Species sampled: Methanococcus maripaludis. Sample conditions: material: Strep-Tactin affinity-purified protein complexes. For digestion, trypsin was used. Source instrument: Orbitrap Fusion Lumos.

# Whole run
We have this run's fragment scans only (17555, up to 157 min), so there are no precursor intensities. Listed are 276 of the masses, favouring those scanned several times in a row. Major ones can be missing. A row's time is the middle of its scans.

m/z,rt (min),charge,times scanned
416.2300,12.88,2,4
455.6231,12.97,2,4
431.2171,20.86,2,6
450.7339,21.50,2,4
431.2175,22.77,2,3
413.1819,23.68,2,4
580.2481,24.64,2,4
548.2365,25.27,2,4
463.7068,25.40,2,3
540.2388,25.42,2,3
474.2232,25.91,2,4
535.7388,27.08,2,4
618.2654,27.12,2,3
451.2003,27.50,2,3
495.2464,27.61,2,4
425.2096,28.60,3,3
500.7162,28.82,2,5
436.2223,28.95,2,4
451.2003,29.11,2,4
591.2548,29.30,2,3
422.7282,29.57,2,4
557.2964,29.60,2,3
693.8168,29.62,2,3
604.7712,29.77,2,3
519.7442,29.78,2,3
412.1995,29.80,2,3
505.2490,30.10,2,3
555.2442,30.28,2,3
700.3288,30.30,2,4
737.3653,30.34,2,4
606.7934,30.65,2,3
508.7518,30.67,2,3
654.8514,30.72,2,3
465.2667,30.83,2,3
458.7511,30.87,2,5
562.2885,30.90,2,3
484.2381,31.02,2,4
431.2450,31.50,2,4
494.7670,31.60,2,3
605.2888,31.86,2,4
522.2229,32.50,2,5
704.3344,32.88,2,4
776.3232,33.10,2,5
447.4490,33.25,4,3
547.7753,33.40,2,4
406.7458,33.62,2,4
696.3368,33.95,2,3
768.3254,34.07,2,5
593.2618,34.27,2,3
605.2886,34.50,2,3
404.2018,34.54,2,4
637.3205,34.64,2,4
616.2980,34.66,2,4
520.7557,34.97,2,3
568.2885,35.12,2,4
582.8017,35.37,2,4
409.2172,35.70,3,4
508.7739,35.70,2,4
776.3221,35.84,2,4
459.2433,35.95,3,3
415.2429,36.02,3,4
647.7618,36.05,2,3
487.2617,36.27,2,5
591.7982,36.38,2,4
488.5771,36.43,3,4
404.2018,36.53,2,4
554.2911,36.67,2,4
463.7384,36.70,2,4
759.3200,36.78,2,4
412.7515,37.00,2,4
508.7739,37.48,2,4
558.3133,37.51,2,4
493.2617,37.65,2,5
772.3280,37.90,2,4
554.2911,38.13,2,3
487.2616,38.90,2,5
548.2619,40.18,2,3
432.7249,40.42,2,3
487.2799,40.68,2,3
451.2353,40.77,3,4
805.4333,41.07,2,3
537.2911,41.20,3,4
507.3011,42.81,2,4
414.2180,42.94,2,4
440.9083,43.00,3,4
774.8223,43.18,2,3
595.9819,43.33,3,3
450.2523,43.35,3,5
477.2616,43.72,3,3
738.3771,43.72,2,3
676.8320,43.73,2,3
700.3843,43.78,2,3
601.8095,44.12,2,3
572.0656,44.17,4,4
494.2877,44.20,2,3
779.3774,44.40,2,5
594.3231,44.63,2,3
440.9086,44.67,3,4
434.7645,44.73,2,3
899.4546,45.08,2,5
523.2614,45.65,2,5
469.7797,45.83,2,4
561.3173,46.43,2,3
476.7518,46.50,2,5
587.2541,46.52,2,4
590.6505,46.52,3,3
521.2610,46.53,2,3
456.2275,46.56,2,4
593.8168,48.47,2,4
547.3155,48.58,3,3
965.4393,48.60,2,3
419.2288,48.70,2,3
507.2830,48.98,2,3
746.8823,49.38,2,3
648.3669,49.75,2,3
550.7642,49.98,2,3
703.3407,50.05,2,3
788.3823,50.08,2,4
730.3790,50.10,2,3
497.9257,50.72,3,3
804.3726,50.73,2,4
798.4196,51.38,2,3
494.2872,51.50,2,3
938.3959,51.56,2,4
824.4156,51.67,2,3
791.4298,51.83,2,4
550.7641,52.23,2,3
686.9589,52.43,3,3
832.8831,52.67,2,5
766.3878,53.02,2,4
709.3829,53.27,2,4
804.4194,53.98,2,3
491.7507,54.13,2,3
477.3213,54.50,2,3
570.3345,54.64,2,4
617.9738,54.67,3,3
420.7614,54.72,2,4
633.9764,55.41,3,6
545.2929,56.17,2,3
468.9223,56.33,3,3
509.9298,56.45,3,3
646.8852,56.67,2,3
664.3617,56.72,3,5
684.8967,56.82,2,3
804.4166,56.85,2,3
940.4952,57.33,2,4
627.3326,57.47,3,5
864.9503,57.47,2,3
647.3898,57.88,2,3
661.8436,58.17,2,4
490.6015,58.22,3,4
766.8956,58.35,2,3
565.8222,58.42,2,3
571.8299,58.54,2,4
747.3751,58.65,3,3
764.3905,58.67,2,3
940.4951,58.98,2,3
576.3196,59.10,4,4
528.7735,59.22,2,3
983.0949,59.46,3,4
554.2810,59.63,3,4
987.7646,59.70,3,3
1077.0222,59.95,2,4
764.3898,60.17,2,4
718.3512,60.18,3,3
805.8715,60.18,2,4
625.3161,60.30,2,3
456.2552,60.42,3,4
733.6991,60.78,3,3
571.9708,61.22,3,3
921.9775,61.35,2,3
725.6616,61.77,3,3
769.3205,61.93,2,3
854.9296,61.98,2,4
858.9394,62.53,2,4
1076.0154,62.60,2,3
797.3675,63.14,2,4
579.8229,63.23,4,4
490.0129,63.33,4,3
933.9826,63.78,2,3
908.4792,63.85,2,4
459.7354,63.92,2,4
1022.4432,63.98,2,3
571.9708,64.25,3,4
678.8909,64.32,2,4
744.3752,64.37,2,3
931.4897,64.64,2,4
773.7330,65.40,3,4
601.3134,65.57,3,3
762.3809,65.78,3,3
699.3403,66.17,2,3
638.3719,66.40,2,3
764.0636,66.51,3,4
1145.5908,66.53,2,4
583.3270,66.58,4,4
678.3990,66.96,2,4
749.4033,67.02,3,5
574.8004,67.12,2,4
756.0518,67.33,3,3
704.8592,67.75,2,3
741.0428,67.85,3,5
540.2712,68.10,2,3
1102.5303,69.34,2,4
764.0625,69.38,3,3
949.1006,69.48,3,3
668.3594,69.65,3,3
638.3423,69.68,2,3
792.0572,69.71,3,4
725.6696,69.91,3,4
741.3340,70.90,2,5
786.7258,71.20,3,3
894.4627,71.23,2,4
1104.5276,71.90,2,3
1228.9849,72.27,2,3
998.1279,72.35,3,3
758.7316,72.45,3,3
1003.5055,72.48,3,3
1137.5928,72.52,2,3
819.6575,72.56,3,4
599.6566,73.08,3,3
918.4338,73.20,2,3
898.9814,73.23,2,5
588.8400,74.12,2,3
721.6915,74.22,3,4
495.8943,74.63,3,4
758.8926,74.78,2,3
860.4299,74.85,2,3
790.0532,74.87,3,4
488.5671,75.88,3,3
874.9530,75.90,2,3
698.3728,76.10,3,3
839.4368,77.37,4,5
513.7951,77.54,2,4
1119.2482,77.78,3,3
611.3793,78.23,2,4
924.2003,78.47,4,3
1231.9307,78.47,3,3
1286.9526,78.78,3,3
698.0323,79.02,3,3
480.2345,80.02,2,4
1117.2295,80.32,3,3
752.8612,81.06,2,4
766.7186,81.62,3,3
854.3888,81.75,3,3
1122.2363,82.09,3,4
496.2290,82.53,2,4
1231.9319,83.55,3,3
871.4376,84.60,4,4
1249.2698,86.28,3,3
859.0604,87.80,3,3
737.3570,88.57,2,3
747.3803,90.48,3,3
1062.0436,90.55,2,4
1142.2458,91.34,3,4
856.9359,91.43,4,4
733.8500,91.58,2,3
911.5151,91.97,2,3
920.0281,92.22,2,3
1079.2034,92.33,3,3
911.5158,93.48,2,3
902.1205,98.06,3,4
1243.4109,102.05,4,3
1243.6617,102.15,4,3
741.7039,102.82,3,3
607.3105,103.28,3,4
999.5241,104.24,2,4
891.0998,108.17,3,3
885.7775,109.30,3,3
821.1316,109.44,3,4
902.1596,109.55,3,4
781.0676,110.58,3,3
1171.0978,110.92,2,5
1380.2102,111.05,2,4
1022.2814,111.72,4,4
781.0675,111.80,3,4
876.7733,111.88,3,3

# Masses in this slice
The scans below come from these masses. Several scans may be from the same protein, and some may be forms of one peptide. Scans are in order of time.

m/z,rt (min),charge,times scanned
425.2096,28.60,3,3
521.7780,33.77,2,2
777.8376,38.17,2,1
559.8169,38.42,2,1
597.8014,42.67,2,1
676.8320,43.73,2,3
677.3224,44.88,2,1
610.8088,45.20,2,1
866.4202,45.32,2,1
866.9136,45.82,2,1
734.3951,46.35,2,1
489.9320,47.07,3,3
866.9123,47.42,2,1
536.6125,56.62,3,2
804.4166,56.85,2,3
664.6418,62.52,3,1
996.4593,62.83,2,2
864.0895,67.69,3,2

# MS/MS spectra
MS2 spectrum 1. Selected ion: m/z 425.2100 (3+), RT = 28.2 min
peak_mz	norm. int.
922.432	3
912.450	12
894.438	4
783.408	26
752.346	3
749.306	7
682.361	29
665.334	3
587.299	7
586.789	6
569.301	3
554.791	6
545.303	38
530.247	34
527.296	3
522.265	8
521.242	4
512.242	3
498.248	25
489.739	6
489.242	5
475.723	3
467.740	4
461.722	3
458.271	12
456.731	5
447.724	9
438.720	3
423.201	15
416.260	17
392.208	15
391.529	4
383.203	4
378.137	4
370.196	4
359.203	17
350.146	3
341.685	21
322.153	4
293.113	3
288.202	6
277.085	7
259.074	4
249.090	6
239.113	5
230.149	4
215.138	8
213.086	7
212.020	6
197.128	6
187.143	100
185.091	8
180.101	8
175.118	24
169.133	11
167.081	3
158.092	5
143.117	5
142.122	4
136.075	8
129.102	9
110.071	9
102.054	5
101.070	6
Labelled peaks:
* 175.118 = y1 +R
* 288.202 = y2 +I
* 416.260 = y3 +Q
* 545.303 = y4 +E
* 682.361 = y5 +H
* 341.685 = y5^2
* 783.408 = y6 +T
* 392.208 = y6^2
* 912.450 = y7 +E
* 456.731 = y7^2
* 530.247 = y8^2 +M[Oxidation]
* 586.789 = y9^2 +L
* 391.529 = y9^3
* 215.138 = b2 +TL
* 158.092 = y1-NH3
* 527.296 = y4-H2O
* 665.334 = y5-NH3
* 383.203 = y6-H2O^2
* 894.438 = y7-H2O
* 447.724 = y7-H2O^2
* 498.248 = y8-CH4SO^2
* 521.242 = y8-H2O^2
* 554.791 = y9-CH4SO^2
* 197.128 = b2-H2O
* 187.143 = a2
* 239.113 = int TH
* 249.090 = int M[Oxidation]E-CO
* 259.074 = int M[Oxidation]E-H2O
* 277.085 = int M[Oxidation]E
* 101.070 = imm Q
* 102.054 = imm E
* 110.071 = imm H
Putative IDs:
- TLM[Oxidation]ETHEQIR | 99%

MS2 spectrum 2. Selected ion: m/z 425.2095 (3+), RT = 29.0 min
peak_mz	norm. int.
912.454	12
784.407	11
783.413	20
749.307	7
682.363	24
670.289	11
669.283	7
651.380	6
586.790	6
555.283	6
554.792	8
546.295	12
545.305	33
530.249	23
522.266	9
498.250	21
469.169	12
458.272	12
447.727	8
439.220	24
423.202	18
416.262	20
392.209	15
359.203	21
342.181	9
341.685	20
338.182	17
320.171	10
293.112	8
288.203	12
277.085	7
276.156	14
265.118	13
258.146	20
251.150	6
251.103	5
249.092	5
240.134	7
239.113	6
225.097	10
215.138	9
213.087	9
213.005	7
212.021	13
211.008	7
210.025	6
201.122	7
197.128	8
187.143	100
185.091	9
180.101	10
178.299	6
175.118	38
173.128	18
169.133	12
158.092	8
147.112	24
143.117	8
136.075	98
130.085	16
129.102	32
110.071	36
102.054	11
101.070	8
Same precursor as scan 1. Recurring here: scan 1's y4, y5, y5^2, y6, y6^2, y7, y8^2 and y9^2.
Labelled peaks:
* 175.118 = y1 +R
* 288.203 = y2 +I
* 416.262 = y3 +Q
* 545.305 = y4 +E
* 682.363 = y5 +H
* 341.685 = y5^2
* 783.413 = y6 +T
* 392.209 = y6^2
* 912.454 = y7 +E
* 530.249 = y8^2 +M[Oxidation]
* 586.790 = y9^2 +L
* 215.138 = b2 +TL
* 158.092 = y1-NH3
* 447.727 = y7-H2O^2
* 498.250 = y8-CH4SO^2
* 554.792 = y9-CH4SO^2
* 197.128 = b2-H2O
* 187.143 = a2
* 101.070 = imm Q
* 102.054 = imm E
* 110.071 = imm H
Putative IDs:
- TLM[Oxidation]ETHEQIR | 99%

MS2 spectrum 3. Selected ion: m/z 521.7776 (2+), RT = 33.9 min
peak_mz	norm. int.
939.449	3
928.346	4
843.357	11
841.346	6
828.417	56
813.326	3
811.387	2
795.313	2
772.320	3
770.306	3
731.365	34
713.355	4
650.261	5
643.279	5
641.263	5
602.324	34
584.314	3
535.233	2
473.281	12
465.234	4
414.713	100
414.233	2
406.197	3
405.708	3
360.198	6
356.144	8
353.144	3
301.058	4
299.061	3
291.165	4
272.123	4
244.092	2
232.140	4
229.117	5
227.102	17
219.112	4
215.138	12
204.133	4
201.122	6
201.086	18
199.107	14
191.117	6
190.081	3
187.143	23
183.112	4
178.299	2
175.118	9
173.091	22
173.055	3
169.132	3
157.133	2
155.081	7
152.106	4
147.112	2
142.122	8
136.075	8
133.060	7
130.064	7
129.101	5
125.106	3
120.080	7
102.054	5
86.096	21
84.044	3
Labelled peaks:
* 175.118 = y1 +R
* 232.140 = y2 +G
* 360.198 = y3 +Q
* 473.281 = y4 +L
* 602.324 = y5 +E
* 731.365 = y6 +E
* 828.417 = y7 +P
* 414.713 = y7^2
* 465.234 = y8^2 +T
* 215.138 = b2 +LT
* 584.314 = y5-H2O
* 713.355 = y6-H2O
* 811.387 = y7-NH3
* 405.708 = y7-H2O^2
* 406.197 = y7-NH3^2
* 187.143 = a2
* 199.107 = int TP
* 227.102 = int PE
* 356.144 = int PEE
* 84.044 = imm E-H2O
* 86.096 = imm L/I
* 102.054 = imm E
Putative IDs:
- LTPEELQGR | 99%

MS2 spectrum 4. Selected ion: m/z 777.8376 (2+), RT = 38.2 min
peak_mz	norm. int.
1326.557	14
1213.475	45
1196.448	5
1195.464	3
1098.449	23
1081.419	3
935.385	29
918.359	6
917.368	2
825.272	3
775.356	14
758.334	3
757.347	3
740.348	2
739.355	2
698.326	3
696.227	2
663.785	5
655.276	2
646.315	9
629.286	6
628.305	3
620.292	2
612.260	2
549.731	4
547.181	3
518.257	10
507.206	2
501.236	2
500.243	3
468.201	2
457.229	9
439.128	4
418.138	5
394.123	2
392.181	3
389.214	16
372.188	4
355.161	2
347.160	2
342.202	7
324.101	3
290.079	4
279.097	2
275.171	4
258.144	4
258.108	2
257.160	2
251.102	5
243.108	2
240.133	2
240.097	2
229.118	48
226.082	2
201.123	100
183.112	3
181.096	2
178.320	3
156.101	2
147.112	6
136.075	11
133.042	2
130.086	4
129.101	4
Labelled peaks:
* 147.112 = y1 +K
* 275.171 = y2 +Q
* 389.214 = y3 +N
* 518.257 = y4 +E
* 646.315 = y5 +Q
* 775.356 = y6 +E
* 935.385 = y7 +C[Carbamidomethyl]
* 468.201 = y7^2
* 1098.449 = y8 +Y
* 549.731 = y8^2
* 1213.475 = y9 +D
* 1326.557 = y10 +I
* 663.785 = y10^2
* 229.118 = b2 +DI
* 342.202 = b3 +I
* 457.229 = b4 +D
* 620.292 = b5 +Y
* 129.101 = y1-H2O
* 130.086 = y1-NH3
* 257.160 = y2-H2O
* 258.144 = y2-NH3
* 372.188 = y3-NH3
* 500.243 = y4-H2O
* 628.305 = y5-H2O
* 629.286 = y5-NH3
* 757.347 = y6-H2O
* 758.334 = y6-NH3
* 918.359 = y7-NH3
* 1081.419 = y8-NH3
* 1195.464 = y9-H2O
* 1196.448 = y9-NH3
* 655.276 = y10-NH3^2
* 201.123 = a2
* 240.097 = int EQ-H2O
* 243.108 = int NQ
* 251.102 = int DY-CO
* 258.108 = int EQ
* 279.097 = int DY
* 290.079 = int C[Carbamidomethyl]E
* 324.101 = int YC[Carbamidomethyl]
* 392.181 = int IDY
* 418.138 = int C[Carbamidomethyl]EQ
* 439.128 = int DYC[Carbamidomethyl]
* 547.181 = int C[Carbamidomethyl]EQE
* 133.042 = imm C(cam)
* 136.075 = imm Y
Putative IDs:
- DIIDYC[Carbamidomethyl]EQENQK | 99%

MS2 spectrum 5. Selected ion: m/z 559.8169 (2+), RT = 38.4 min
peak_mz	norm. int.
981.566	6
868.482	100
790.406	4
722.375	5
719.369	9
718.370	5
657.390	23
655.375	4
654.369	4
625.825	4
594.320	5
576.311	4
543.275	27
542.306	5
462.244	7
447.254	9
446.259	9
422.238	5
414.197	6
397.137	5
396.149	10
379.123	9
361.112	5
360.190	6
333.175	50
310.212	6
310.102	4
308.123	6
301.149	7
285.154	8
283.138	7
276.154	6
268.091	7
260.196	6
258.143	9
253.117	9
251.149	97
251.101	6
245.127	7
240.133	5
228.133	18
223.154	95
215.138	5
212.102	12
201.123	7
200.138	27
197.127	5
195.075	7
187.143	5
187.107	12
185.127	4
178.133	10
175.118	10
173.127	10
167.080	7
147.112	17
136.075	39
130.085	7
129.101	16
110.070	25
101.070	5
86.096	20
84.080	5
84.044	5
Labelled peaks:
* 147.112 = y1 +K
* 447.254 = y4 +TAQ
* 657.390 = y6 +PL
* 868.482 = y8 +PN
* 981.566 = y9 +L
* 251.149 = b2 +HL
* 462.244 = b4 +PN
* 129.101 = y1-H2O
* 130.085 = y1-NH3
* 258.143 = y2-NH3
* 654.369 = b6-H2O
* 223.154 = a2
* 187.143 = int LT-CO
* 197.127 = int LT-H2O
* 212.102 = int PN
* 215.138 = int LT
* 283.138 = int TAQ-H2O
* 301.149 = int TAQ
* 422.238 = int LPNP
* 594.320 = int PNPLTA
* 84.044 = imm Q-NH3
* 84.080 = imm K-NH3
* 86.096 = imm L/I
* 101.070 = imm Q
* 110.070 = imm H
Putative IDs:
- HLPNPLTAQK | 99%

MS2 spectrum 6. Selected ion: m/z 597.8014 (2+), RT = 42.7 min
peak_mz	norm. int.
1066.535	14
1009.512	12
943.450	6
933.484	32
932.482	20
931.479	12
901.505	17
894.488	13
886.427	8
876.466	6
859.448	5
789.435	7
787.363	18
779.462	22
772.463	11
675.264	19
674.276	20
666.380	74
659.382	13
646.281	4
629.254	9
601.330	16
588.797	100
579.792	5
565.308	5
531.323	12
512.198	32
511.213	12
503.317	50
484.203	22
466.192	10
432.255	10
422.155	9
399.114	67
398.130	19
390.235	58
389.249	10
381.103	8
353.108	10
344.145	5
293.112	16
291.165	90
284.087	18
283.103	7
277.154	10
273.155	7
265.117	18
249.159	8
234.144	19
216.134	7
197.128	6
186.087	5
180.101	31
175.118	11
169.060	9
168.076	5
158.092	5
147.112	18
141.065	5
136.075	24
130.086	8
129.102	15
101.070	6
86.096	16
Labelled peaks:
* 147.112 = y1 +K
* 234.144 = y2 +S
* 291.165 = y3 +G
* 390.235 = y4 +V
* 503.317 = y5 +L
* 666.380 = y6 +Y
* 779.462 = y7 +L
* 894.488 = y8 +D
* 1009.512 = y9 +D
* 1066.535 = y10 +G
* 186.087 = b2 +QG
* 129.102 = y1-H2O
* 130.086 = y1-NH3
* 216.134 = y2-H2O
* 273.155 = y3-H2O
* 168.076 = b2-H2O
* 169.060 = b2-NH3
* 283.103 = b3-H2O
* 284.087 = b3-NH3
* 398.130 = b4-H2O
* 399.114 = b4-NH3
* 511.213 = b5-H2O
* 512.198 = b5-NH3
* 674.276 = b6-H2O
* 675.264 = b6-NH3
* 787.363 = b7-H2O
* 886.427 = b8-H2O
* 943.450 = b9-H2O
* 101.070 = a1
* 158.092 = a2
* 588.797 = p-H2O^2
* 249.159 = int LY-CO
* 277.154 = int LY
* 344.145 = int DDL
* 86.096 = imm L/I
* 136.075 = imm Y
Putative IDs:
- QGDDLYLVGSK | 99%

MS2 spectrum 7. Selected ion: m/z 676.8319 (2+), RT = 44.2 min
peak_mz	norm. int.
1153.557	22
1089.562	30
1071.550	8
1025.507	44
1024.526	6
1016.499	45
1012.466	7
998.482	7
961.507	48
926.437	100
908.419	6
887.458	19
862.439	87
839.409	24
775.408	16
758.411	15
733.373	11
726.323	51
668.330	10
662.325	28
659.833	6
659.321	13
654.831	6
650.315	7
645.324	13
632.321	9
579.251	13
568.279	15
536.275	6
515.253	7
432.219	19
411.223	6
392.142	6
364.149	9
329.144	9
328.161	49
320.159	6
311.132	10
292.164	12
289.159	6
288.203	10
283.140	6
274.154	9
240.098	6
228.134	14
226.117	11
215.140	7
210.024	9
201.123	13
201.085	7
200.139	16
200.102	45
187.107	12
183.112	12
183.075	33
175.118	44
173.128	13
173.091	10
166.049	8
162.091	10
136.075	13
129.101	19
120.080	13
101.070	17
Labelled peaks:
* 175.118 = y1 +R
* 432.219 = y4 +GAE
* 579.251 = y5 +M[Oxidation]
* 726.323 = y6 +F
* 839.409 = y7 +I
* 926.437 = y8 +S
* 1025.507 = y9 +V
* 1153.557 = y10 +Q
* 200.102 = b2 +AQ
* 328.161 = b3 +Q
* 515.253 = y5-CH4SO
* 662.325 = y6-CH4SO
* 775.408 = y7-CH4SO
* 862.439 = y8-CH4SO
* 908.419 = y8-H2O
* 961.507 = y9-CH4SO
* 1089.562 = y10-CH4SO
* 568.279 = y10-H2O^2
* 183.075 = b2-NH3
* 311.132 = b3-NH3
* 173.091 = int AE-CO
* 173.128 = int SI-CO
* 183.112 = int SI-H2O
* 187.107 = int VS
* 200.139 = int QV-CO
* 201.085 = int AE
* 201.123 = int SI
* 228.134 = int QV
* 101.070 = imm Q
* 120.080 = imm F
Putative IDs:
- AQQVSIFM[Oxidation]GAER | 99%

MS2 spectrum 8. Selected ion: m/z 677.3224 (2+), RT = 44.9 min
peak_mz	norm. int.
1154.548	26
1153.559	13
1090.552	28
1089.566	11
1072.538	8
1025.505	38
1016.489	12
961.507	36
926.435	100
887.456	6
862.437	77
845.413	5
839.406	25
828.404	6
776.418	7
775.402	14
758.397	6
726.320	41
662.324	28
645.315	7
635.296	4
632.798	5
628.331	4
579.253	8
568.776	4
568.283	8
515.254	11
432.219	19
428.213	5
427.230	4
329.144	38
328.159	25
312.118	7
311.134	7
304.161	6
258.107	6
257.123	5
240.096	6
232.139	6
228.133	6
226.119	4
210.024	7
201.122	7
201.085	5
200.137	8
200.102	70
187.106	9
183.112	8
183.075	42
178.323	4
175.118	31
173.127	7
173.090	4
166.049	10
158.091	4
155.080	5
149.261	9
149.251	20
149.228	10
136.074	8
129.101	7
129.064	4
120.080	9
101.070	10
Relative to scan 7, this peptide measures about 0.98 Da heavier. Recurring here: that scan's b2, y1, y4, y5, y6, y7, y8 and y9. Moved by the same mass: that scan's b3 to 329.144, y10 to 1154.548.
Labelled peaks:
* 175.118 = y1 +R
* 304.161 = y2 +E
* 432.219 = y4 +GA
* 579.253 = y5 +M[Oxidation]
* 726.320 = y6 +F
* 839.406 = y7 +I
* 926.435 = y8 +S
* 1025.505 = y9 +V
* 1154.548 = y10 +Q[Deamidated]
* 200.102 = b2 +AQ
* 329.144 = b3 +Q[Deamidated]
* 428.213 = b4 +V
* 628.331 = b6 +SI
* 775.402 = b7 +F
* 158.091 = y1-NH3
* 515.254 = y5-CH4SO
* 662.324 = y6-CH4SO
* 862.437 = y8-CH4SO
* 961.507 = y9-CH4SO
* 1090.552 = y10-CH4SO
* 568.776 = y10-H2O^2
* 632.798 = y11-H2O^2
* 183.075 = b2-NH3
* 311.134 = b3-H2O
* 312.118 = b3-NH3
* 129.064 = int GA
* 173.090 = int AE-CO
* 173.127 = int SI-CO
* 183.112 = int SI-H2O
* 187.106 = int VS
* 201.085 = int AE
* 201.122 = int SI
* 258.107 = int QQ[Deamidated]
* 101.070 = imm Q
* 120.080 = imm F
Putative IDs:
- AQQ[Deamidated]VSIFM[Oxidation]GAER | 98%

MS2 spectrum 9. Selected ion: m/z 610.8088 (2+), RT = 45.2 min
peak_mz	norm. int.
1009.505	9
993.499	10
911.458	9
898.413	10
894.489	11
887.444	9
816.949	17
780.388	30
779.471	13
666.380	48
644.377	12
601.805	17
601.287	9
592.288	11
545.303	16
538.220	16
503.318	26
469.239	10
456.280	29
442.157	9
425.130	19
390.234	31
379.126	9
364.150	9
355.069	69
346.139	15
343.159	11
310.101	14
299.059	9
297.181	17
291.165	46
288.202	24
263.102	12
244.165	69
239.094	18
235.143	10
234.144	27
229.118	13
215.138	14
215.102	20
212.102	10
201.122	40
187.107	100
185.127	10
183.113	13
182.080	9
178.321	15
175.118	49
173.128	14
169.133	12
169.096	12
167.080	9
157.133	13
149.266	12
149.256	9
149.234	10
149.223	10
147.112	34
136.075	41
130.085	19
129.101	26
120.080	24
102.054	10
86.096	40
Relative to scan 6, this peptide measures about 26.01 Da heavier. The peaks in common include scan 6's y1, y2, y3, y4, y5, y6, y7 and y8. Shifted by that mass: scan 6's b2 to 212.102.
Labelled peaks:
* 147.112 = y1 +K
* 234.144 = y2 +S
* 291.165 = y3 +G
* 390.234 = y4 +V
* 503.318 = y5 +L
* 666.380 = y6 +Y
* 779.471 = y7 +L
* 894.489 = y8 +D
* 212.102 = b2 +[Delta:H(2)C(2)]-QG
* 442.157 = b4 +DD
* 129.101 = y1-H2O
* 130.085 = y1-NH3
* 310.101 = b3-NH3
* 425.130 = b4-NH3
* 601.805 = p-H2O^2
* 86.096 = imm L/I
* 136.075 = imm Y
Putative IDs:
- [Delta:H(2)C(2)]-QGDDLYLVGSK | 60%
- something else | 40%

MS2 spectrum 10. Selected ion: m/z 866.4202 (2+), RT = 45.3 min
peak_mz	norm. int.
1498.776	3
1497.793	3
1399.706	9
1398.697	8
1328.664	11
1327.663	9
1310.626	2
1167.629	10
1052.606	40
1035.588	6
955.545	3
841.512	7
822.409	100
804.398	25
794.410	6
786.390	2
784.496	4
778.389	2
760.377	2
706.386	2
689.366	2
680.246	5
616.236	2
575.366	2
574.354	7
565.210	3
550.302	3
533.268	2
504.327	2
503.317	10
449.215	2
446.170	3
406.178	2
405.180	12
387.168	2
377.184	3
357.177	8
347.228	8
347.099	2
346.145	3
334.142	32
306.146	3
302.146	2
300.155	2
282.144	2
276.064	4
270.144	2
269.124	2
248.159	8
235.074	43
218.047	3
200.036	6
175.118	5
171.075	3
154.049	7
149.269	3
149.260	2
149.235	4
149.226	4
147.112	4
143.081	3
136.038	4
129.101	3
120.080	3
Labelled peaks:
* 147.112 = y1 +K
* 248.159 = y2 +T
* 347.228 = y3 +V
* 503.317 = y5 +GV
* 574.354 = y6 +A
* 784.496 = y8 +PL
* 841.512 = y9 +G
* 955.545 = y10 +N
* 1052.606 = y11 +P
* 1167.629 = y12 +D
* 1327.663 = y13 +C[Carbamidomethyl]
* 1398.697 = y14 +A
* 235.074 = b2 +SM[Oxidation]
* 334.142 = b3 +V
* 405.180 = b4 +A
* 565.210 = b5 +C[Carbamidomethyl]
* 680.246 = b6 +D
* 129.101 = y1-H2O
* 1035.588 = y11-NH3
* 1310.626 = y13-NH3
* 171.075 = b2-CH4SO
* 270.144 = b3-CH4SO
* 387.168 = b4-H2O
* 616.236 = b6-CH4SO
* 306.146 = a3
* 377.184 = a4
* 269.124 = int PNG
* 276.064 = int C[Carbamidomethyl]D
* 347.099 = int AC[Carbamidomethyl]D
* 446.170 = int VAC[Carbamidomethyl]D
* 1328.664 = y13 M+1
* 1399.706 = y14 M+1
Putative IDs:
- SM[Oxidation]VAC[Carbamidomethyl]DPNGPLAGVVTK | 99%

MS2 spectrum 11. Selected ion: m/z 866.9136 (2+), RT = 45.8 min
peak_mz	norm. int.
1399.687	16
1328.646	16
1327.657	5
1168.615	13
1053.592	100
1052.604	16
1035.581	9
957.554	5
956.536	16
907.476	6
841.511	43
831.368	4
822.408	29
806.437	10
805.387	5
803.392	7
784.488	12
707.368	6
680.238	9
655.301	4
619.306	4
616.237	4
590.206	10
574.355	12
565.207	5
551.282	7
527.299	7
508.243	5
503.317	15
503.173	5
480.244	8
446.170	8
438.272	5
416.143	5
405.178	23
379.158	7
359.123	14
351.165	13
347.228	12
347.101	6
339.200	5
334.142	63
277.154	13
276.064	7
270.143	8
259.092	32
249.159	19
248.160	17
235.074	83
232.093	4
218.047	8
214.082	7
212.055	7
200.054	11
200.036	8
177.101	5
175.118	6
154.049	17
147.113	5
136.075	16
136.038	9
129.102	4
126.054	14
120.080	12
Relative to scan 10, this peptide measures about 0.99 Da heavier. Shared peaks include scan 10's b6, y1, y2, y3, y5, y6, y8 and y9. Moved by the same mass: that scan's y10 to 956.536, y11 to 1053.592, y12 to 1168.615, y13 to 1328.646, y14 to 1399.687.
Labelled peaks:
* 147.113 = y1 +K
* 248.160 = y2 +T
* 347.228 = y3 +V
* 503.317 = y5 +GV
* 574.355 = y6 +A
* 784.488 = y8 +PL
* 841.511 = y9 +G
* 956.536 = y10 +N[Deamidated]
* 1053.592 = y11 +P
* 527.299 = y11^2
* 1168.615 = y12 +D
* 1328.646 = y13 +C[Carbamidomethyl]
* 1399.687 = y14 +A
* 235.074 = b2 +SM[Oxidation]
* 334.142 = b3 +V
* 405.178 = b4 +A
* 565.207 = b5 +C[Carbamidomethyl]
* 680.238 = b6 +D
* 129.102 = y1-H2O
* 1035.581 = y11-H2O
* 270.143 = b3-CH4SO
* 616.237 = b6-CH4SO
* 276.064 = int C[Carbamidomethyl]D
* 339.200 = int GPLA
* 347.101 = int AC[Carbamidomethyl]D
* 438.272 = int PLAGV
* 446.170 = int VAC[Carbamidomethyl]D
* 480.244 = int PN[Deamidated]GPL
* 551.282 = int PN[Deamidated]GPLA
Putative IDs:
- SM[Oxidation]VAC[Carbamidomethyl]DPN[Deamidated]GPLAGVVTK | 99%

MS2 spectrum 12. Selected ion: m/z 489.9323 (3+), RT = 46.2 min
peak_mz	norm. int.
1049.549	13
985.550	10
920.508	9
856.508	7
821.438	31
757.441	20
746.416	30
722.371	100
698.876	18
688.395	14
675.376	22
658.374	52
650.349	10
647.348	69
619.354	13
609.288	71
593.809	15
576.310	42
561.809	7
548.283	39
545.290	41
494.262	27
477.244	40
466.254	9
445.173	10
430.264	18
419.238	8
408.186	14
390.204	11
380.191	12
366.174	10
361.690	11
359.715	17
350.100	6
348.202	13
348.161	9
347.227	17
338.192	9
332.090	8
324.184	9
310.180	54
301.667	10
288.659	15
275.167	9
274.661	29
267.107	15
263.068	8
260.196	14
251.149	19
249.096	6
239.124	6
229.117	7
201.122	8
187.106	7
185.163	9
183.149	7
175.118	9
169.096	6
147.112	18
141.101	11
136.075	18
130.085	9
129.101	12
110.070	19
Labelled peaks:
* 147.112 = y1 +K
* 260.196 = y2 +I
* 347.227 = y3 +S
* 494.262 = y4 +M[Oxidation]
* 609.288 = y5 +D
* 722.371 = y6 +L
* 361.690 = y6^2
* 821.438 = y7 +V
* 920.508 = y8 +V
* 1049.549 = y9 +E
* 593.809 = y10^2 +H
* 650.349 = y11^2 +L
* 698.876 = y12^2 +P
* 466.254 = y12^3
* 169.096 = b2 +AP
* 419.238 = b4 +LH
* 548.283 = b5 +E
* 647.348 = b6 +V
* 746.416 = b7 +V
* 129.101 = y1-H2O
* 130.085 = y1-NH3
* 430.264 = y4-CH4SO
* 239.124 = y4-NH3^2
* 545.290 = y5-CH4SO
* 658.374 = y6-CH4SO
* 757.441 = y7-CH4SO
* 856.508 = y8-CH4SO
* 985.550 = y9-CH4SO
* 561.809 = y10-CH4SO^2
* 141.101 = a2
* 619.354 = a6
* 201.122 = int SI
* 229.117 = int EV
* 249.096 = int HE-H2O
* 251.149 = int LH
* 263.068 = int DM[Oxidation]
* 267.107 = int HE
* 332.090 = int DM[Oxidation]S-H2O
* 348.202 = int PLH
* 350.100 = int DM[Oxidation]S
* 366.174 = int HEV
* 380.191 = int LHE
* 477.244 = int PLHE
* 576.310 = int PLHEV
* 675.376 = int PLHEVV
* 110.070 = imm H
Putative IDs:
- APLHEVVLDM[Oxidation]SIK | 99%

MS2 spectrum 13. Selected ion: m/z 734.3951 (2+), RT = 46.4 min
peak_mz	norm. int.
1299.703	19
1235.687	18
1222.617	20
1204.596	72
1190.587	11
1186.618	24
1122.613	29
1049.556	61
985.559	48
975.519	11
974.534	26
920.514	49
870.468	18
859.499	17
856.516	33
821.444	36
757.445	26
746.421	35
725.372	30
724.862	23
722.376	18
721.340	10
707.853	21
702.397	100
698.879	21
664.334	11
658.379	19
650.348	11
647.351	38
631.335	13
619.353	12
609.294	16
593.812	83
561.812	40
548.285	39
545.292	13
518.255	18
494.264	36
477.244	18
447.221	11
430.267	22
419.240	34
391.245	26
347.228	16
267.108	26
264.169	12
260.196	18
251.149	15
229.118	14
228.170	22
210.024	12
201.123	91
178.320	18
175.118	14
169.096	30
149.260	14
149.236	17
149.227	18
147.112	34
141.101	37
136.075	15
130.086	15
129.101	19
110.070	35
The same neutral mass as scan 12, at another charge and at about the same time. Recurring here: scan 12's y5, y6, y7, y8, y9, y10^2, y11^2 and y12^2.
Labelled peaks:
* 147.112 = y1 +K
* 260.196 = y2 +I
* 347.228 = y3 +S
* 494.264 = y4 +M[Oxidation]
* 609.294 = y5 +D
* 722.376 = y6 +L
* 821.444 = y7 +V
* 920.514 = y8 +V
* 1049.556 = y9 +E
* 1186.618 = y10 +H
* 593.812 = y10^2
* 1299.703 = y11 +L
* 650.348 = y11^2
* 698.879 = y12^2 +P
* 169.096 = b2 +AP
* 419.240 = b4 +LH
* 548.285 = b5 +E
* 647.351 = b6 +V
* 746.421 = b7 +V
* 859.499 = b8 +L
* 974.534 = b9 +D
* 129.101 = y1-H2O
* 130.086 = y1-NH3
* 430.267 = y4-CH4SO
* 477.244 = y4-NH3
* 545.292 = y5-CH4SO
* 658.379 = y6-CH4SO
* 757.445 = y7-CH4SO
* 856.516 = y8-CH4SO
* 985.559 = y9-CH4SO
* 1122.613 = y10-CH4SO
* 561.812 = y10-CH4SO^2
* 264.169 = b3-H2O
* 1190.587 = b11-H2O
* 141.101 = a2
* 391.245 = a4
* 619.353 = a6
* 702.397 = p-CH4SO^2
* 201.123 = int SI
* 229.118 = int EV
* 251.149 = int LH
* 267.108 = int HE
* 110.070 = imm H
Putative IDs:
- APLHEVVLDM[Oxidation]SIK | 99%

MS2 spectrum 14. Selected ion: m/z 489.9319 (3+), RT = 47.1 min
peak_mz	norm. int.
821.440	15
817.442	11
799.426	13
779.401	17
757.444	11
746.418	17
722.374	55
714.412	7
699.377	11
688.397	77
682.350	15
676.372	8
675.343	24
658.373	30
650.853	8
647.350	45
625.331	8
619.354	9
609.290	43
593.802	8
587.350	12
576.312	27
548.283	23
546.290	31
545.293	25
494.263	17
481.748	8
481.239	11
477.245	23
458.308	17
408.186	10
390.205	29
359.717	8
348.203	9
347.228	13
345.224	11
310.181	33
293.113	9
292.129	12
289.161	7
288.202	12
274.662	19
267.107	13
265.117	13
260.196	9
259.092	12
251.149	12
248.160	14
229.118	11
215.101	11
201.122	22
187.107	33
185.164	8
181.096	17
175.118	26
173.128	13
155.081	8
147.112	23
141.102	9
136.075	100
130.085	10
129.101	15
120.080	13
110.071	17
The same precursor as scan 12. Recurring here: that scan's b7, y1, y2, y3, y4, y5, y6 and y7.
Labelled peaks:
* 147.112 = y1 +K
* 260.196 = y2 +I
* 347.228 = y3 +S
* 494.263 = y4 +M[Oxidation]
* 609.290 = y5 +D
* 722.374 = y6 +L
* 821.440 = y7 +V
* 548.283 = b5
* 647.350 = b6 +V
* 746.418 = b7 +V
* 129.101 = y1-H2O
* 130.085 = y1-NH3
* 545.293 = y5-CH4SO
* 658.373 = y6-CH4SO
* 757.444 = y7-CH4SO
* 141.102 = a2
* 619.354 = a6
* 348.203 = int PLH
* 477.245 = int PLHE
* 576.312 = int PLHEV
* 110.071 = imm H
Putative IDs:
- APLHEVVLDM[Oxidation]SIK | 99%

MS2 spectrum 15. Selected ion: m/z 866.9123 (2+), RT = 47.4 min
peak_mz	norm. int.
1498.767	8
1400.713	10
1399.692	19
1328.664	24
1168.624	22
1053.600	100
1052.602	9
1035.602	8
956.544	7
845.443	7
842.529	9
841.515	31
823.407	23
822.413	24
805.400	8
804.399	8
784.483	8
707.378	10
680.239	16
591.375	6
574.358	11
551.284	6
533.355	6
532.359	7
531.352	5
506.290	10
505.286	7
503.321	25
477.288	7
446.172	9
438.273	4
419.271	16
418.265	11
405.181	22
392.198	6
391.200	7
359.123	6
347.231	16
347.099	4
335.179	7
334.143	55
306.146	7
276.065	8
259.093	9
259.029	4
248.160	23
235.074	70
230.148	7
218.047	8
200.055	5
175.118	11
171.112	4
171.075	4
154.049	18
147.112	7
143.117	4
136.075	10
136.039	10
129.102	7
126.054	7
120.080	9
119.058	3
Same precursor as scan 11, but 2 min later. Shared peaks include scan 11's y6, y8, y9, y10, y11, y12, y13 and y14.
Labelled peaks:
* 147.112 = y1 +K
* 248.160 = y2 +T
* 347.231 = y3 +V
* 503.321 = y5 +GV
* 574.358 = y6 +A
* 784.483 = y8 +PL
* 841.515 = y9 +G
* 956.544 = y10 +N[Deamidated]
* 1053.600 = y11 +P
* 1168.624 = y12 +D
* 1328.664 = y13 +C[Carbamidomethyl]
* 1399.692 = y14 +A
* 1498.767 = y15 +V
* 823.407 = y16^2 +M[Oxidation]
* 235.074 = b2 +SM[Oxidation]
* 334.143 = b3 +V
* 405.181 = b4 +A
* 680.239 = b6 +C[Carbamidomethyl]D
* 129.102 = y1-H2O
* 230.148 = y2-H2O
* 1035.602 = y11-H2O
* 171.075 = b2-CH4SO
* 306.146 = a3
* 143.117 = int VA-CO
* 171.112 = int VA
* 276.065 = int C[Carbamidomethyl]D
* 438.273 = int PLAGV
* 446.172 = int VAC[Carbamidomethyl]D
* 551.284 = int PN[Deamidated]GPLA
Putative IDs:
- SM[Oxidation]VAC[Carbamidomethyl]DPN[Deamidated]GPLAGVVTK | 99%

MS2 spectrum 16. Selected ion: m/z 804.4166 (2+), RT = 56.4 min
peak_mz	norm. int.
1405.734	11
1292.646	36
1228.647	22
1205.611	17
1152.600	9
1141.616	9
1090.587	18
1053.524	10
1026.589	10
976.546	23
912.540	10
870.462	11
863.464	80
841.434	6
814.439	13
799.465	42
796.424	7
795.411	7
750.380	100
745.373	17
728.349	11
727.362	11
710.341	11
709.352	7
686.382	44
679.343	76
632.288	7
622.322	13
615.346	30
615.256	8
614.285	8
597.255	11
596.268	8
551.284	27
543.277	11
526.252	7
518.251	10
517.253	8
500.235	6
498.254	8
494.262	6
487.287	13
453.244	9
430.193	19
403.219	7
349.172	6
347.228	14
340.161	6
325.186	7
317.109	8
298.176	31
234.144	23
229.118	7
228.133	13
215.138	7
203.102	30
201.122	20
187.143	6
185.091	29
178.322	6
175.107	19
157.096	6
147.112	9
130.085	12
Labelled peaks:
* 147.112 = y1 +K
* 234.144 = y2 +S
* 347.228 = y3 +I
* 494.262 = y4 +M[Oxidation]
* 551.284 = y5 +G
* 622.322 = y6 +A
* 679.343 = y7 +G
* 750.380 = y8 +A
* 863.464 = y9 +L
* 976.546 = y10 +L
* 1090.587 = y11 +N
* 1205.611 = y12 +D
* 1292.646 = y13 +S
* 1405.734 = y14 +L
* 203.102 = b2 +TT
* 403.219 = b4 +LS
* 518.251 = b5 +D
* 632.288 = b6 +N
* 745.373 = b7 +L
* 130.085 = y1-NH3
* 487.287 = y5-CH4SO
* 615.346 = y7-CH4SO
* 686.382 = y8-CH4SO
* 799.465 = y9-CH4SO
* 1026.589 = y11-CH4SO
* 1141.616 = y12-CH4SO
* 1228.647 = y13-CH4SO
* 185.091 = b2-H2O
* 298.176 = b3-H2O
* 500.235 = b5-H2O
* 615.256 = b6-NH3
* 727.362 = b7-H2O
* 728.349 = b7-NH3
* 841.434 = b8-NH3
* 175.107 = a2
* 795.411 = p-H2O^2
* 187.143 = int TL-CO
* 201.122 = int LS
* 215.138 = int TL
* 228.133 = int NL
* 317.109 = int SDN
* 430.193 = int LSDN
Putative IDs:
- TTLSDNLLAGAGM[Oxidation]ISK | 99%

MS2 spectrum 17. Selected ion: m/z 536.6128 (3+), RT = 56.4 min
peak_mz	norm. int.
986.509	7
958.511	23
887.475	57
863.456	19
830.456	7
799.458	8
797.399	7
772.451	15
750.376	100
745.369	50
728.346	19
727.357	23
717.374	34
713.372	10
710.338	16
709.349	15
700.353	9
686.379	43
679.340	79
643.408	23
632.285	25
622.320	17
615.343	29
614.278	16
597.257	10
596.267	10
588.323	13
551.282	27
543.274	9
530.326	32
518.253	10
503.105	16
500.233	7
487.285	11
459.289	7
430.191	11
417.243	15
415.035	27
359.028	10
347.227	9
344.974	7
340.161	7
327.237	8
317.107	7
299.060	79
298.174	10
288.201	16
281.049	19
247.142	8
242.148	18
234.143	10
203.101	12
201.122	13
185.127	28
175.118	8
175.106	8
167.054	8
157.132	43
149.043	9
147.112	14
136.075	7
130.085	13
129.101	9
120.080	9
Same neutral mass as scan 16, in a different charge state and at about the same time. The peaks in common include that scan's y1, y2, y3, y5, y6, y7, y8 and y9.
Labelled peaks:
* 147.112 = y1 +K
* 234.143 = y2 +S
* 347.227 = y3 +I
* 551.282 = y5 +GM[Oxidation]
* 622.320 = y6 +A
* 679.340 = y7 +G
* 750.376 = y8 +A
* 863.456 = y9 +L
* 203.101 = b2 +TT
* 632.285 = b6
* 745.369 = b7 +L
* 986.509 = b10 +LAG
* 129.101 = y1-H2O
* 130.085 = y1-NH3
* 487.285 = y5-CH4SO
* 615.343 = y7-CH4SO
* 686.379 = y8-CH4SO
* 799.458 = y9-CH4SO
* 298.174 = b3-H2O
* 500.233 = b5-H2O
* 614.278 = b6-H2O
* 727.357 = b7-H2O
* 728.346 = b7-NH3
* 175.106 = a2
* 717.374 = a7
* 958.511 = a10
* 242.148 = int LAG
* 317.107 = int SDN
* 430.191 = int LSDN
Putative IDs:
- TTLSDNLLAGAGM[Oxidation]ISK | 99%

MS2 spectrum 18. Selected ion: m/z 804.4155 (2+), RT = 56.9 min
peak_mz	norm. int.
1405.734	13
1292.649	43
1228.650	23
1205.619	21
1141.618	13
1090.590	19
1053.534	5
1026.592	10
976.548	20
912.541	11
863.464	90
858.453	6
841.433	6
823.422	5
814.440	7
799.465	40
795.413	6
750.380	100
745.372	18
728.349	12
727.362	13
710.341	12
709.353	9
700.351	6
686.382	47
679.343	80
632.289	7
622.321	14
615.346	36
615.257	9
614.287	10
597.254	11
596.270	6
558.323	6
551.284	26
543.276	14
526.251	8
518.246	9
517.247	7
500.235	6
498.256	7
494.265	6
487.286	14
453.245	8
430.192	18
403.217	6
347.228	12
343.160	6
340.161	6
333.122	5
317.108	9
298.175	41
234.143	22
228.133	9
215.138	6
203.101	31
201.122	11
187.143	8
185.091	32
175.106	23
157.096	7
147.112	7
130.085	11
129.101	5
The same neutral mass as scan 17, in a different charge state and at about the same time. Recurring here: that scan's y1, y2, y3, y5, y6, y7, y8 and y9.
Labelled peaks:
* 147.112 = y1 +K
* 234.143 = y2 +S
* 347.228 = y3 +I
* 494.265 = y4 +M[Oxidation]
* 551.284 = y5 +G
* 622.321 = y6 +A
* 679.343 = y7 +G
* 750.380 = y8 +A
* 863.464 = y9 +L
* 976.548 = y10 +L
* 1090.590 = y11 +N
* 1205.619 = y12 +D
* 1292.649 = y13 +S
* 1405.734 = y14 +L
* 203.101 = b2 +TT
* 403.217 = b4 +LS
* 518.246 = b5 +D
* 632.289 = b6 +N
* 745.372 = b7 +L
* 858.453 = b8 +L
* 129.101 = y1-H2O
* 130.085 = y1-NH3
* 487.286 = y5-CH4SO
* 558.323 = y6-CH4SO
* 615.346 = y7-CH4SO
* 686.382 = y8-CH4SO
* 799.465 = y9-CH4SO
* 1026.592 = y11-CH4SO
* 1141.618 = y12-CH4SO
* 1228.650 = y13-CH4SO
* 185.091 = b2-H2O
* 298.175 = b3-H2O
* 500.235 = b5-H2O
* 615.257 = b6-NH3
* 727.362 = b7-H2O
* 728.349 = b7-NH3
* 841.433 = b8-NH3
* 175.106 = a2
* 795.413 = p-H2O^2
* 187.143 = int TL-CO
* 201.122 = int LS
* 215.138 = int TL
* 228.133 = int NL
* 317.108 = int SDN
* 333.122 = int GAGM[Oxidation]
* 343.160 = int DNL
* 430.192 = int LSDN
Putative IDs:
- TTLSDNLLAGAGM[Oxidation]ISK | 99%

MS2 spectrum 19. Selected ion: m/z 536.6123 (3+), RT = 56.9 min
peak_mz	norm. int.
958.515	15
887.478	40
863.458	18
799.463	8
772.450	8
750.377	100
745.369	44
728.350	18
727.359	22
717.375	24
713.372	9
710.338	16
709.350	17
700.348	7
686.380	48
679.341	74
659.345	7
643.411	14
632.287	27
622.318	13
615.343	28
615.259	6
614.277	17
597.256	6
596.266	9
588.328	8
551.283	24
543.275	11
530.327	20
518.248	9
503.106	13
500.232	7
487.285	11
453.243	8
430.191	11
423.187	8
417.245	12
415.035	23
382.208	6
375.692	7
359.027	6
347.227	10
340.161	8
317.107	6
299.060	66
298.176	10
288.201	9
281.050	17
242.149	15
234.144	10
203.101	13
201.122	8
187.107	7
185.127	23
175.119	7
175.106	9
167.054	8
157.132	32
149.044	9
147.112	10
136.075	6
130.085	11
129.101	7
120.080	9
Same neutral mass as scan 18, in a different charge state and at about the same time. Shared peaks include scan 18's y1, y2, y3, y5, y6, y7, y8 and y9.
Labelled peaks:
* 147.112 = y1 +K
* 234.144 = y2 +S
* 347.227 = y3 +I
* 551.283 = y5 +GM[Oxidation]
* 622.318 = y6 +A
* 679.341 = y7 +G
* 750.377 = y8 +A
* 375.692 = y8^2
* 863.458 = y9 +L
* 203.101 = b2 +TT
* 518.248 = b5 +LSD
* 632.287 = b6 +N
* 745.369 = b7 +L
* 129.101 = y1-H2O
* 130.085 = y1-NH3
* 487.285 = y5-CH4SO
* 615.343 = y7-CH4SO
* 686.380 = y8-CH4SO
* 799.463 = y9-CH4SO
* 298.176 = b3-H2O
* 500.232 = b5-H2O
* 614.277 = b6-H2O
* 615.259 = b6-NH3
* 727.359 = b7-H2O
* 175.106 = a2
* 717.375 = a7
* 157.132 = int LA-CO
* 185.127 = int LA
* 201.122 = int LS
* 242.149 = int LAG
* 317.107 = int SDN
* 430.191 = int LSDN
Putative IDs:
- TTLSDNLLAGAGM[Oxidation]ISK | 99%

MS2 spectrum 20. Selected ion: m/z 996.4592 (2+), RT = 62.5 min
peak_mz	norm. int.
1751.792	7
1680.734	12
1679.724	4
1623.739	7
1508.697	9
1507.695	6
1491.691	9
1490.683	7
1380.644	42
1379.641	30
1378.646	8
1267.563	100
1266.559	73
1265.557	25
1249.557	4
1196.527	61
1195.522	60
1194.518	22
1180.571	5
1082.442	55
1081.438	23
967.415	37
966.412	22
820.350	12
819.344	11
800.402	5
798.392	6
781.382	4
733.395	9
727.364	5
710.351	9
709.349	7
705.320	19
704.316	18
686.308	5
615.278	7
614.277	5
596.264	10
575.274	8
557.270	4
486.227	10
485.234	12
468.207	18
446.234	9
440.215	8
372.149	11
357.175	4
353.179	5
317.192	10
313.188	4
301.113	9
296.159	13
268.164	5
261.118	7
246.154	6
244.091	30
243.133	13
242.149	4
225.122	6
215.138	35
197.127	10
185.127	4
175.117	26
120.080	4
Labelled peaks:
* 175.117 = y1 +R
* 246.154 = y2 +A
* 317.192 = y3 +A
* 446.234 = y4 +E
* 575.274 = y5 +E
* 704.316 = y6 +E
* 819.344 = y7 +D
* 966.412 = y8 +F
* 1081.438 = y9 +D
* 1194.518 = y10 +L
* 1265.557 = y11 +A
* 1378.646 = y12 +L
* 243.133 = b2 +EL
* 614.277 = b6
* 727.364 = b7 +L
* 798.392 = b8 +A
* 557.270 = y5-H2O
* 686.308 = y6-H2O
* 225.122 = b2-H2O
* 296.159 = b3-H2O
* 353.179 = b4-H2O
* 468.207 = b5-H2O
* 596.264 = b6-H2O
* 709.349 = b7-H2O
* 215.138 = a2
* 242.149 = int LAG
* 244.091 = int AGD
* 301.113 = int GDQ
* 313.188 = int QLA
* 357.175 = int DQL
* 372.149 = int AGDQ
* 120.080 = imm F
Putative IDs:
- ELAGDQLALDFDEEEAAR | 99%

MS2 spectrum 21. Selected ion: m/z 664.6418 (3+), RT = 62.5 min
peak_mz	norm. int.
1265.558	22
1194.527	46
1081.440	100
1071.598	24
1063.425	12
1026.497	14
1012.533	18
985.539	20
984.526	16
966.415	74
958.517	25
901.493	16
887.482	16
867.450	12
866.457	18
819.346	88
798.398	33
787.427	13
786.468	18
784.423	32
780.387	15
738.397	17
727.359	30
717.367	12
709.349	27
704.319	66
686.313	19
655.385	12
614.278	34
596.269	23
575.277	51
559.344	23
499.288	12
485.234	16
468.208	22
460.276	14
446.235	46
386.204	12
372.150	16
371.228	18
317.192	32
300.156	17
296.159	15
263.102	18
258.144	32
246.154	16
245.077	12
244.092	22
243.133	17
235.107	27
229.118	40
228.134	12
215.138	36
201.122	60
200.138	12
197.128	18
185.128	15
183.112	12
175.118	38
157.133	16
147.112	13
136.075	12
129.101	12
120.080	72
Same neutral mass as scan 20, at another charge and at about the same time. Shared peaks include scan 20's y4, y5, y6, y7, y8, y9, y10 and y11.
Labelled peaks:
* 175.118 = y1 +R
* 246.154 = y2 +A
* 317.192 = y3 +A
* 446.235 = y4 +E
* 575.277 = y5 +E
* 704.319 = y6 +E
* 819.346 = y7 +D
* 966.415 = y8 +F
* 1081.440 = y9 +D
* 1194.527 = y10 +L
* 1265.558 = y11 +A
* 243.133 = b2 +EL
* 614.278 = b6
* 727.359 = b7 +L
* 798.398 = b8 +A
* 1026.497 = b10 +LD
* 686.313 = y6-H2O
* 1063.425 = y9-H2O
* 296.159 = b3-H2O
* 468.208 = b5-H2O
* 596.269 = b6-H2O
* 709.349 = b7-H2O
* 780.387 = b8-H2O
* 215.138 = a2
* 157.133 = int LA-CO
* 185.128 = int LA
* 201.122 = int LD-CO
* 229.118 = int LD
* 235.107 = int DF-CO
* 244.092 = int DQ
* 245.077 = int DE
* 263.102 = int DF
* 300.156 = int ALD
* 372.150 = int AGDQ
* 120.080 = imm F
Putative IDs:
- ELAGDQLALDFDEEEAAR | 99%
Probable second peptide in the scan: EKIQRWLAER/2 at m/z 664.87, with b2 258.144, b3 371.228, b4 499.288, b5 655.385, y7 958.517, y8 1071.598

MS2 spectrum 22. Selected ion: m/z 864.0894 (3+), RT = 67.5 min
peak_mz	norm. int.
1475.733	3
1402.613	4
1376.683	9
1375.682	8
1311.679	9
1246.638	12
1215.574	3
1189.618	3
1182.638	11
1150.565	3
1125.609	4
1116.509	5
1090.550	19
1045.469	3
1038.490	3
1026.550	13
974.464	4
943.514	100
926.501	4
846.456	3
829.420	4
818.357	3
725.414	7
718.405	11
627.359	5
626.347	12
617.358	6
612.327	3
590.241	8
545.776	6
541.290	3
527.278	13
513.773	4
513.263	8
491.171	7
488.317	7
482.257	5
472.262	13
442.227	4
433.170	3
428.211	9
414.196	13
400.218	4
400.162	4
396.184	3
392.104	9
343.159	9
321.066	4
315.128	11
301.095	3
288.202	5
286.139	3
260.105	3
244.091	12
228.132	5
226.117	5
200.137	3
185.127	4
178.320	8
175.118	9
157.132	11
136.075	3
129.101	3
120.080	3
Labelled peaks:
* 175.118 = y1 +R
* 288.202 = y2 +L
* 488.317 = y4 +TV
* 617.358 = y5 +E
* 718.405 = y6 +T
* 846.456 = y7 +Q
* 943.514 = y8 +P
* 472.262 = y8^2
* 1090.550 = y9 +M[Oxidation]
* 545.776 = y9^2
* 1189.618 = y10 +V
* 1246.638 = y11 +G
* 1375.682 = y12 +E
* 185.127 = b2 +AI
* 428.211 = b5 +DGA
* 527.278 = b6 +V
* 626.347 = b7 +V
* 725.414 = b8 +V
* 1045.469 = b10 +C[Carbamidomethyl]C[Carbamidomethyl]
* 1116.509 = b11 +A
* 1215.574 = b12 +V
* 1026.550 = y9-CH4SO
* 1182.638 = y11-CH4SO
* 1311.679 = y12-CH4SO
* 157.132 = a2
* 400.218 = a5
* 226.117 = int PQ
* 228.132 = int GAV
* 244.091 = int DGA
* 260.105 = int VC[Carbamidomethyl]
* 286.139 = int IDG
* 321.066 = int C[Carbamidomethyl]C[Carbamidomethyl]
* 343.159 = int DGAV
* 392.104 = int C[Carbamidomethyl]C[Carbamidomethyl]A
* 433.170 = int EGVM[Oxidation]
* 491.171 = int VC[Carbamidomethyl]C[Carbamidomethyl]A
* 1376.683 = y12 M+1
Putative IDs:
- AIDGAVVVC[Carbamidomethyl]C[Carbamidomethyl]AVEGVM[Oxidation]PQTETVLR | 99%

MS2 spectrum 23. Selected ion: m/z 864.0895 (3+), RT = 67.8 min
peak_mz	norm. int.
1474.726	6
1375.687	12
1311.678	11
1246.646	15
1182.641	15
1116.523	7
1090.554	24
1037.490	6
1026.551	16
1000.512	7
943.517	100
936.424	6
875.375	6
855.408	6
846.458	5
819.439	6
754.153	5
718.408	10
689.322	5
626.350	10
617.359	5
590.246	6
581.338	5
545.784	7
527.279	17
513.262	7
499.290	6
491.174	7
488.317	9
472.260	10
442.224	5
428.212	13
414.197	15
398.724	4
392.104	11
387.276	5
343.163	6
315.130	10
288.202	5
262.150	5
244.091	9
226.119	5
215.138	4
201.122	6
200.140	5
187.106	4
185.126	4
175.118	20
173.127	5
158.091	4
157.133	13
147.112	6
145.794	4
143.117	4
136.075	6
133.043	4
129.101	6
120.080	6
The same precursor as scan 22 and at about the same time. Shared peaks include that scan's y6, y7, y8, y8^2, y9, y9^2, y11 and y12.
Labelled peaks:
* 175.118 = y1 +R
* 288.202 = y2 +L
* 387.276 = y3 +V
* 488.317 = y4 +T
* 617.359 = y5 +E
* 718.408 = y6 +T
* 846.458 = y7 +Q
* 943.517 = y8 +P
* 472.260 = y8^2
* 1090.554 = y9 +M[Oxidation]
* 545.784 = y9^2
* 1246.646 = y11 +GV
* 1375.687 = y12 +E
* 185.126 = b2 +AI
* 428.212 = b5 +DGA
* 527.279 = b6 +V
* 626.350 = b7 +V
* 1116.523 = b11
* 158.091 = y1-NH3
* 1026.551 = y9-CH4SO
* 1182.641 = y11-CH4SO
* 1311.678 = y12-CH4SO
* 157.133 = a2
* 173.127 = int TV-CO
* 201.122 = int TV
* 226.119 = int PQ
* 244.091 = int DGA
* 392.104 = int C[Carbamidomethyl]C[Carbamidomethyl]A
* 491.174 = int VC[Carbamidomethyl]C[Carbamidomethyl]A
* 133.043 = imm C(cam)
Putative IDs:
- AIDGAVVVC[Carbamidomethyl]C[Carbamidomethyl]AVEGVM[Oxidation]PQTETVLR | 99%

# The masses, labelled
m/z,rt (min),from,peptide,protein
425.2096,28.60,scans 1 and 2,TLM[Oxidation]ETHEQIR,fusA
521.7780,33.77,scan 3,LTPEELQGR,fusA
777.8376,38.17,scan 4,DIIDYC[Carbamidomethyl]EQENQK,fusA
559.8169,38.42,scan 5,HLPNPLTAQK,fusA
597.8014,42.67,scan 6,QGDDLYLVGSK,fusA
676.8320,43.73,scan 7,AQQVSIFM[Oxidation]GAER,fusA
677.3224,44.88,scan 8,AQQ[Deamidated]VSIFM[Oxidation]GAER,fusA
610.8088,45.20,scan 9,[Delta:H(2)C(2)]-QGDDLYLVGSK (uncertain),"fusA, if the peptide is right"
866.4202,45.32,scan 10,SM[Oxidation]VAC[Carbamidomethyl]DPNGPLAGVVTK,fusA
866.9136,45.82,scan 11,SM[Oxidation]VAC[Carbamidomethyl]DPN[Deamidated]GPLAGVVTK,fusA
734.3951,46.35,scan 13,APLHEVVLDM[Oxidation]SIK,fusA
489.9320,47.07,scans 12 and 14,APLHEVVLDM[Oxidation]SIK,fusA
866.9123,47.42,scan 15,SM[Oxidation]VAC[Carbamidomethyl]DPN[Deamidated]GPLAGVVTK,fusA
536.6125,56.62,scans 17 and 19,TTLSDNLLAGAGM[Oxidation]ISK,fusA
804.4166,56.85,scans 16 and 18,TTLSDNLLAGAGM[Oxidation]ISK,fusA
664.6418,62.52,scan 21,ELAGDQLALDFDEEEAAR,fusA
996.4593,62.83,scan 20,ELAGDQLALDFDEEEAAR,fusA
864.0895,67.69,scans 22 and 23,AIDGAVVVC[Carbamidomethyl]C[Carbamidomethyl]AVEGVM[Oxidation]PQTETVLR,fusA

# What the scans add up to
- Scans 1, 2, 3, 4, 5, 6, 7, 8, 10, 11, 12, 13, 14, 15, 16, 17, 18, 19, 20, 21, 22 and 23: 11 peptides of Elongation factor 2 (fusA, Q6LXI2). These scans cover residues 13-22, 35-68, 111-134, 159-167, 225-236, 242-264, 282-298, 320-330 and 335-346 of its 727 residues. Scan 9 may belong here too.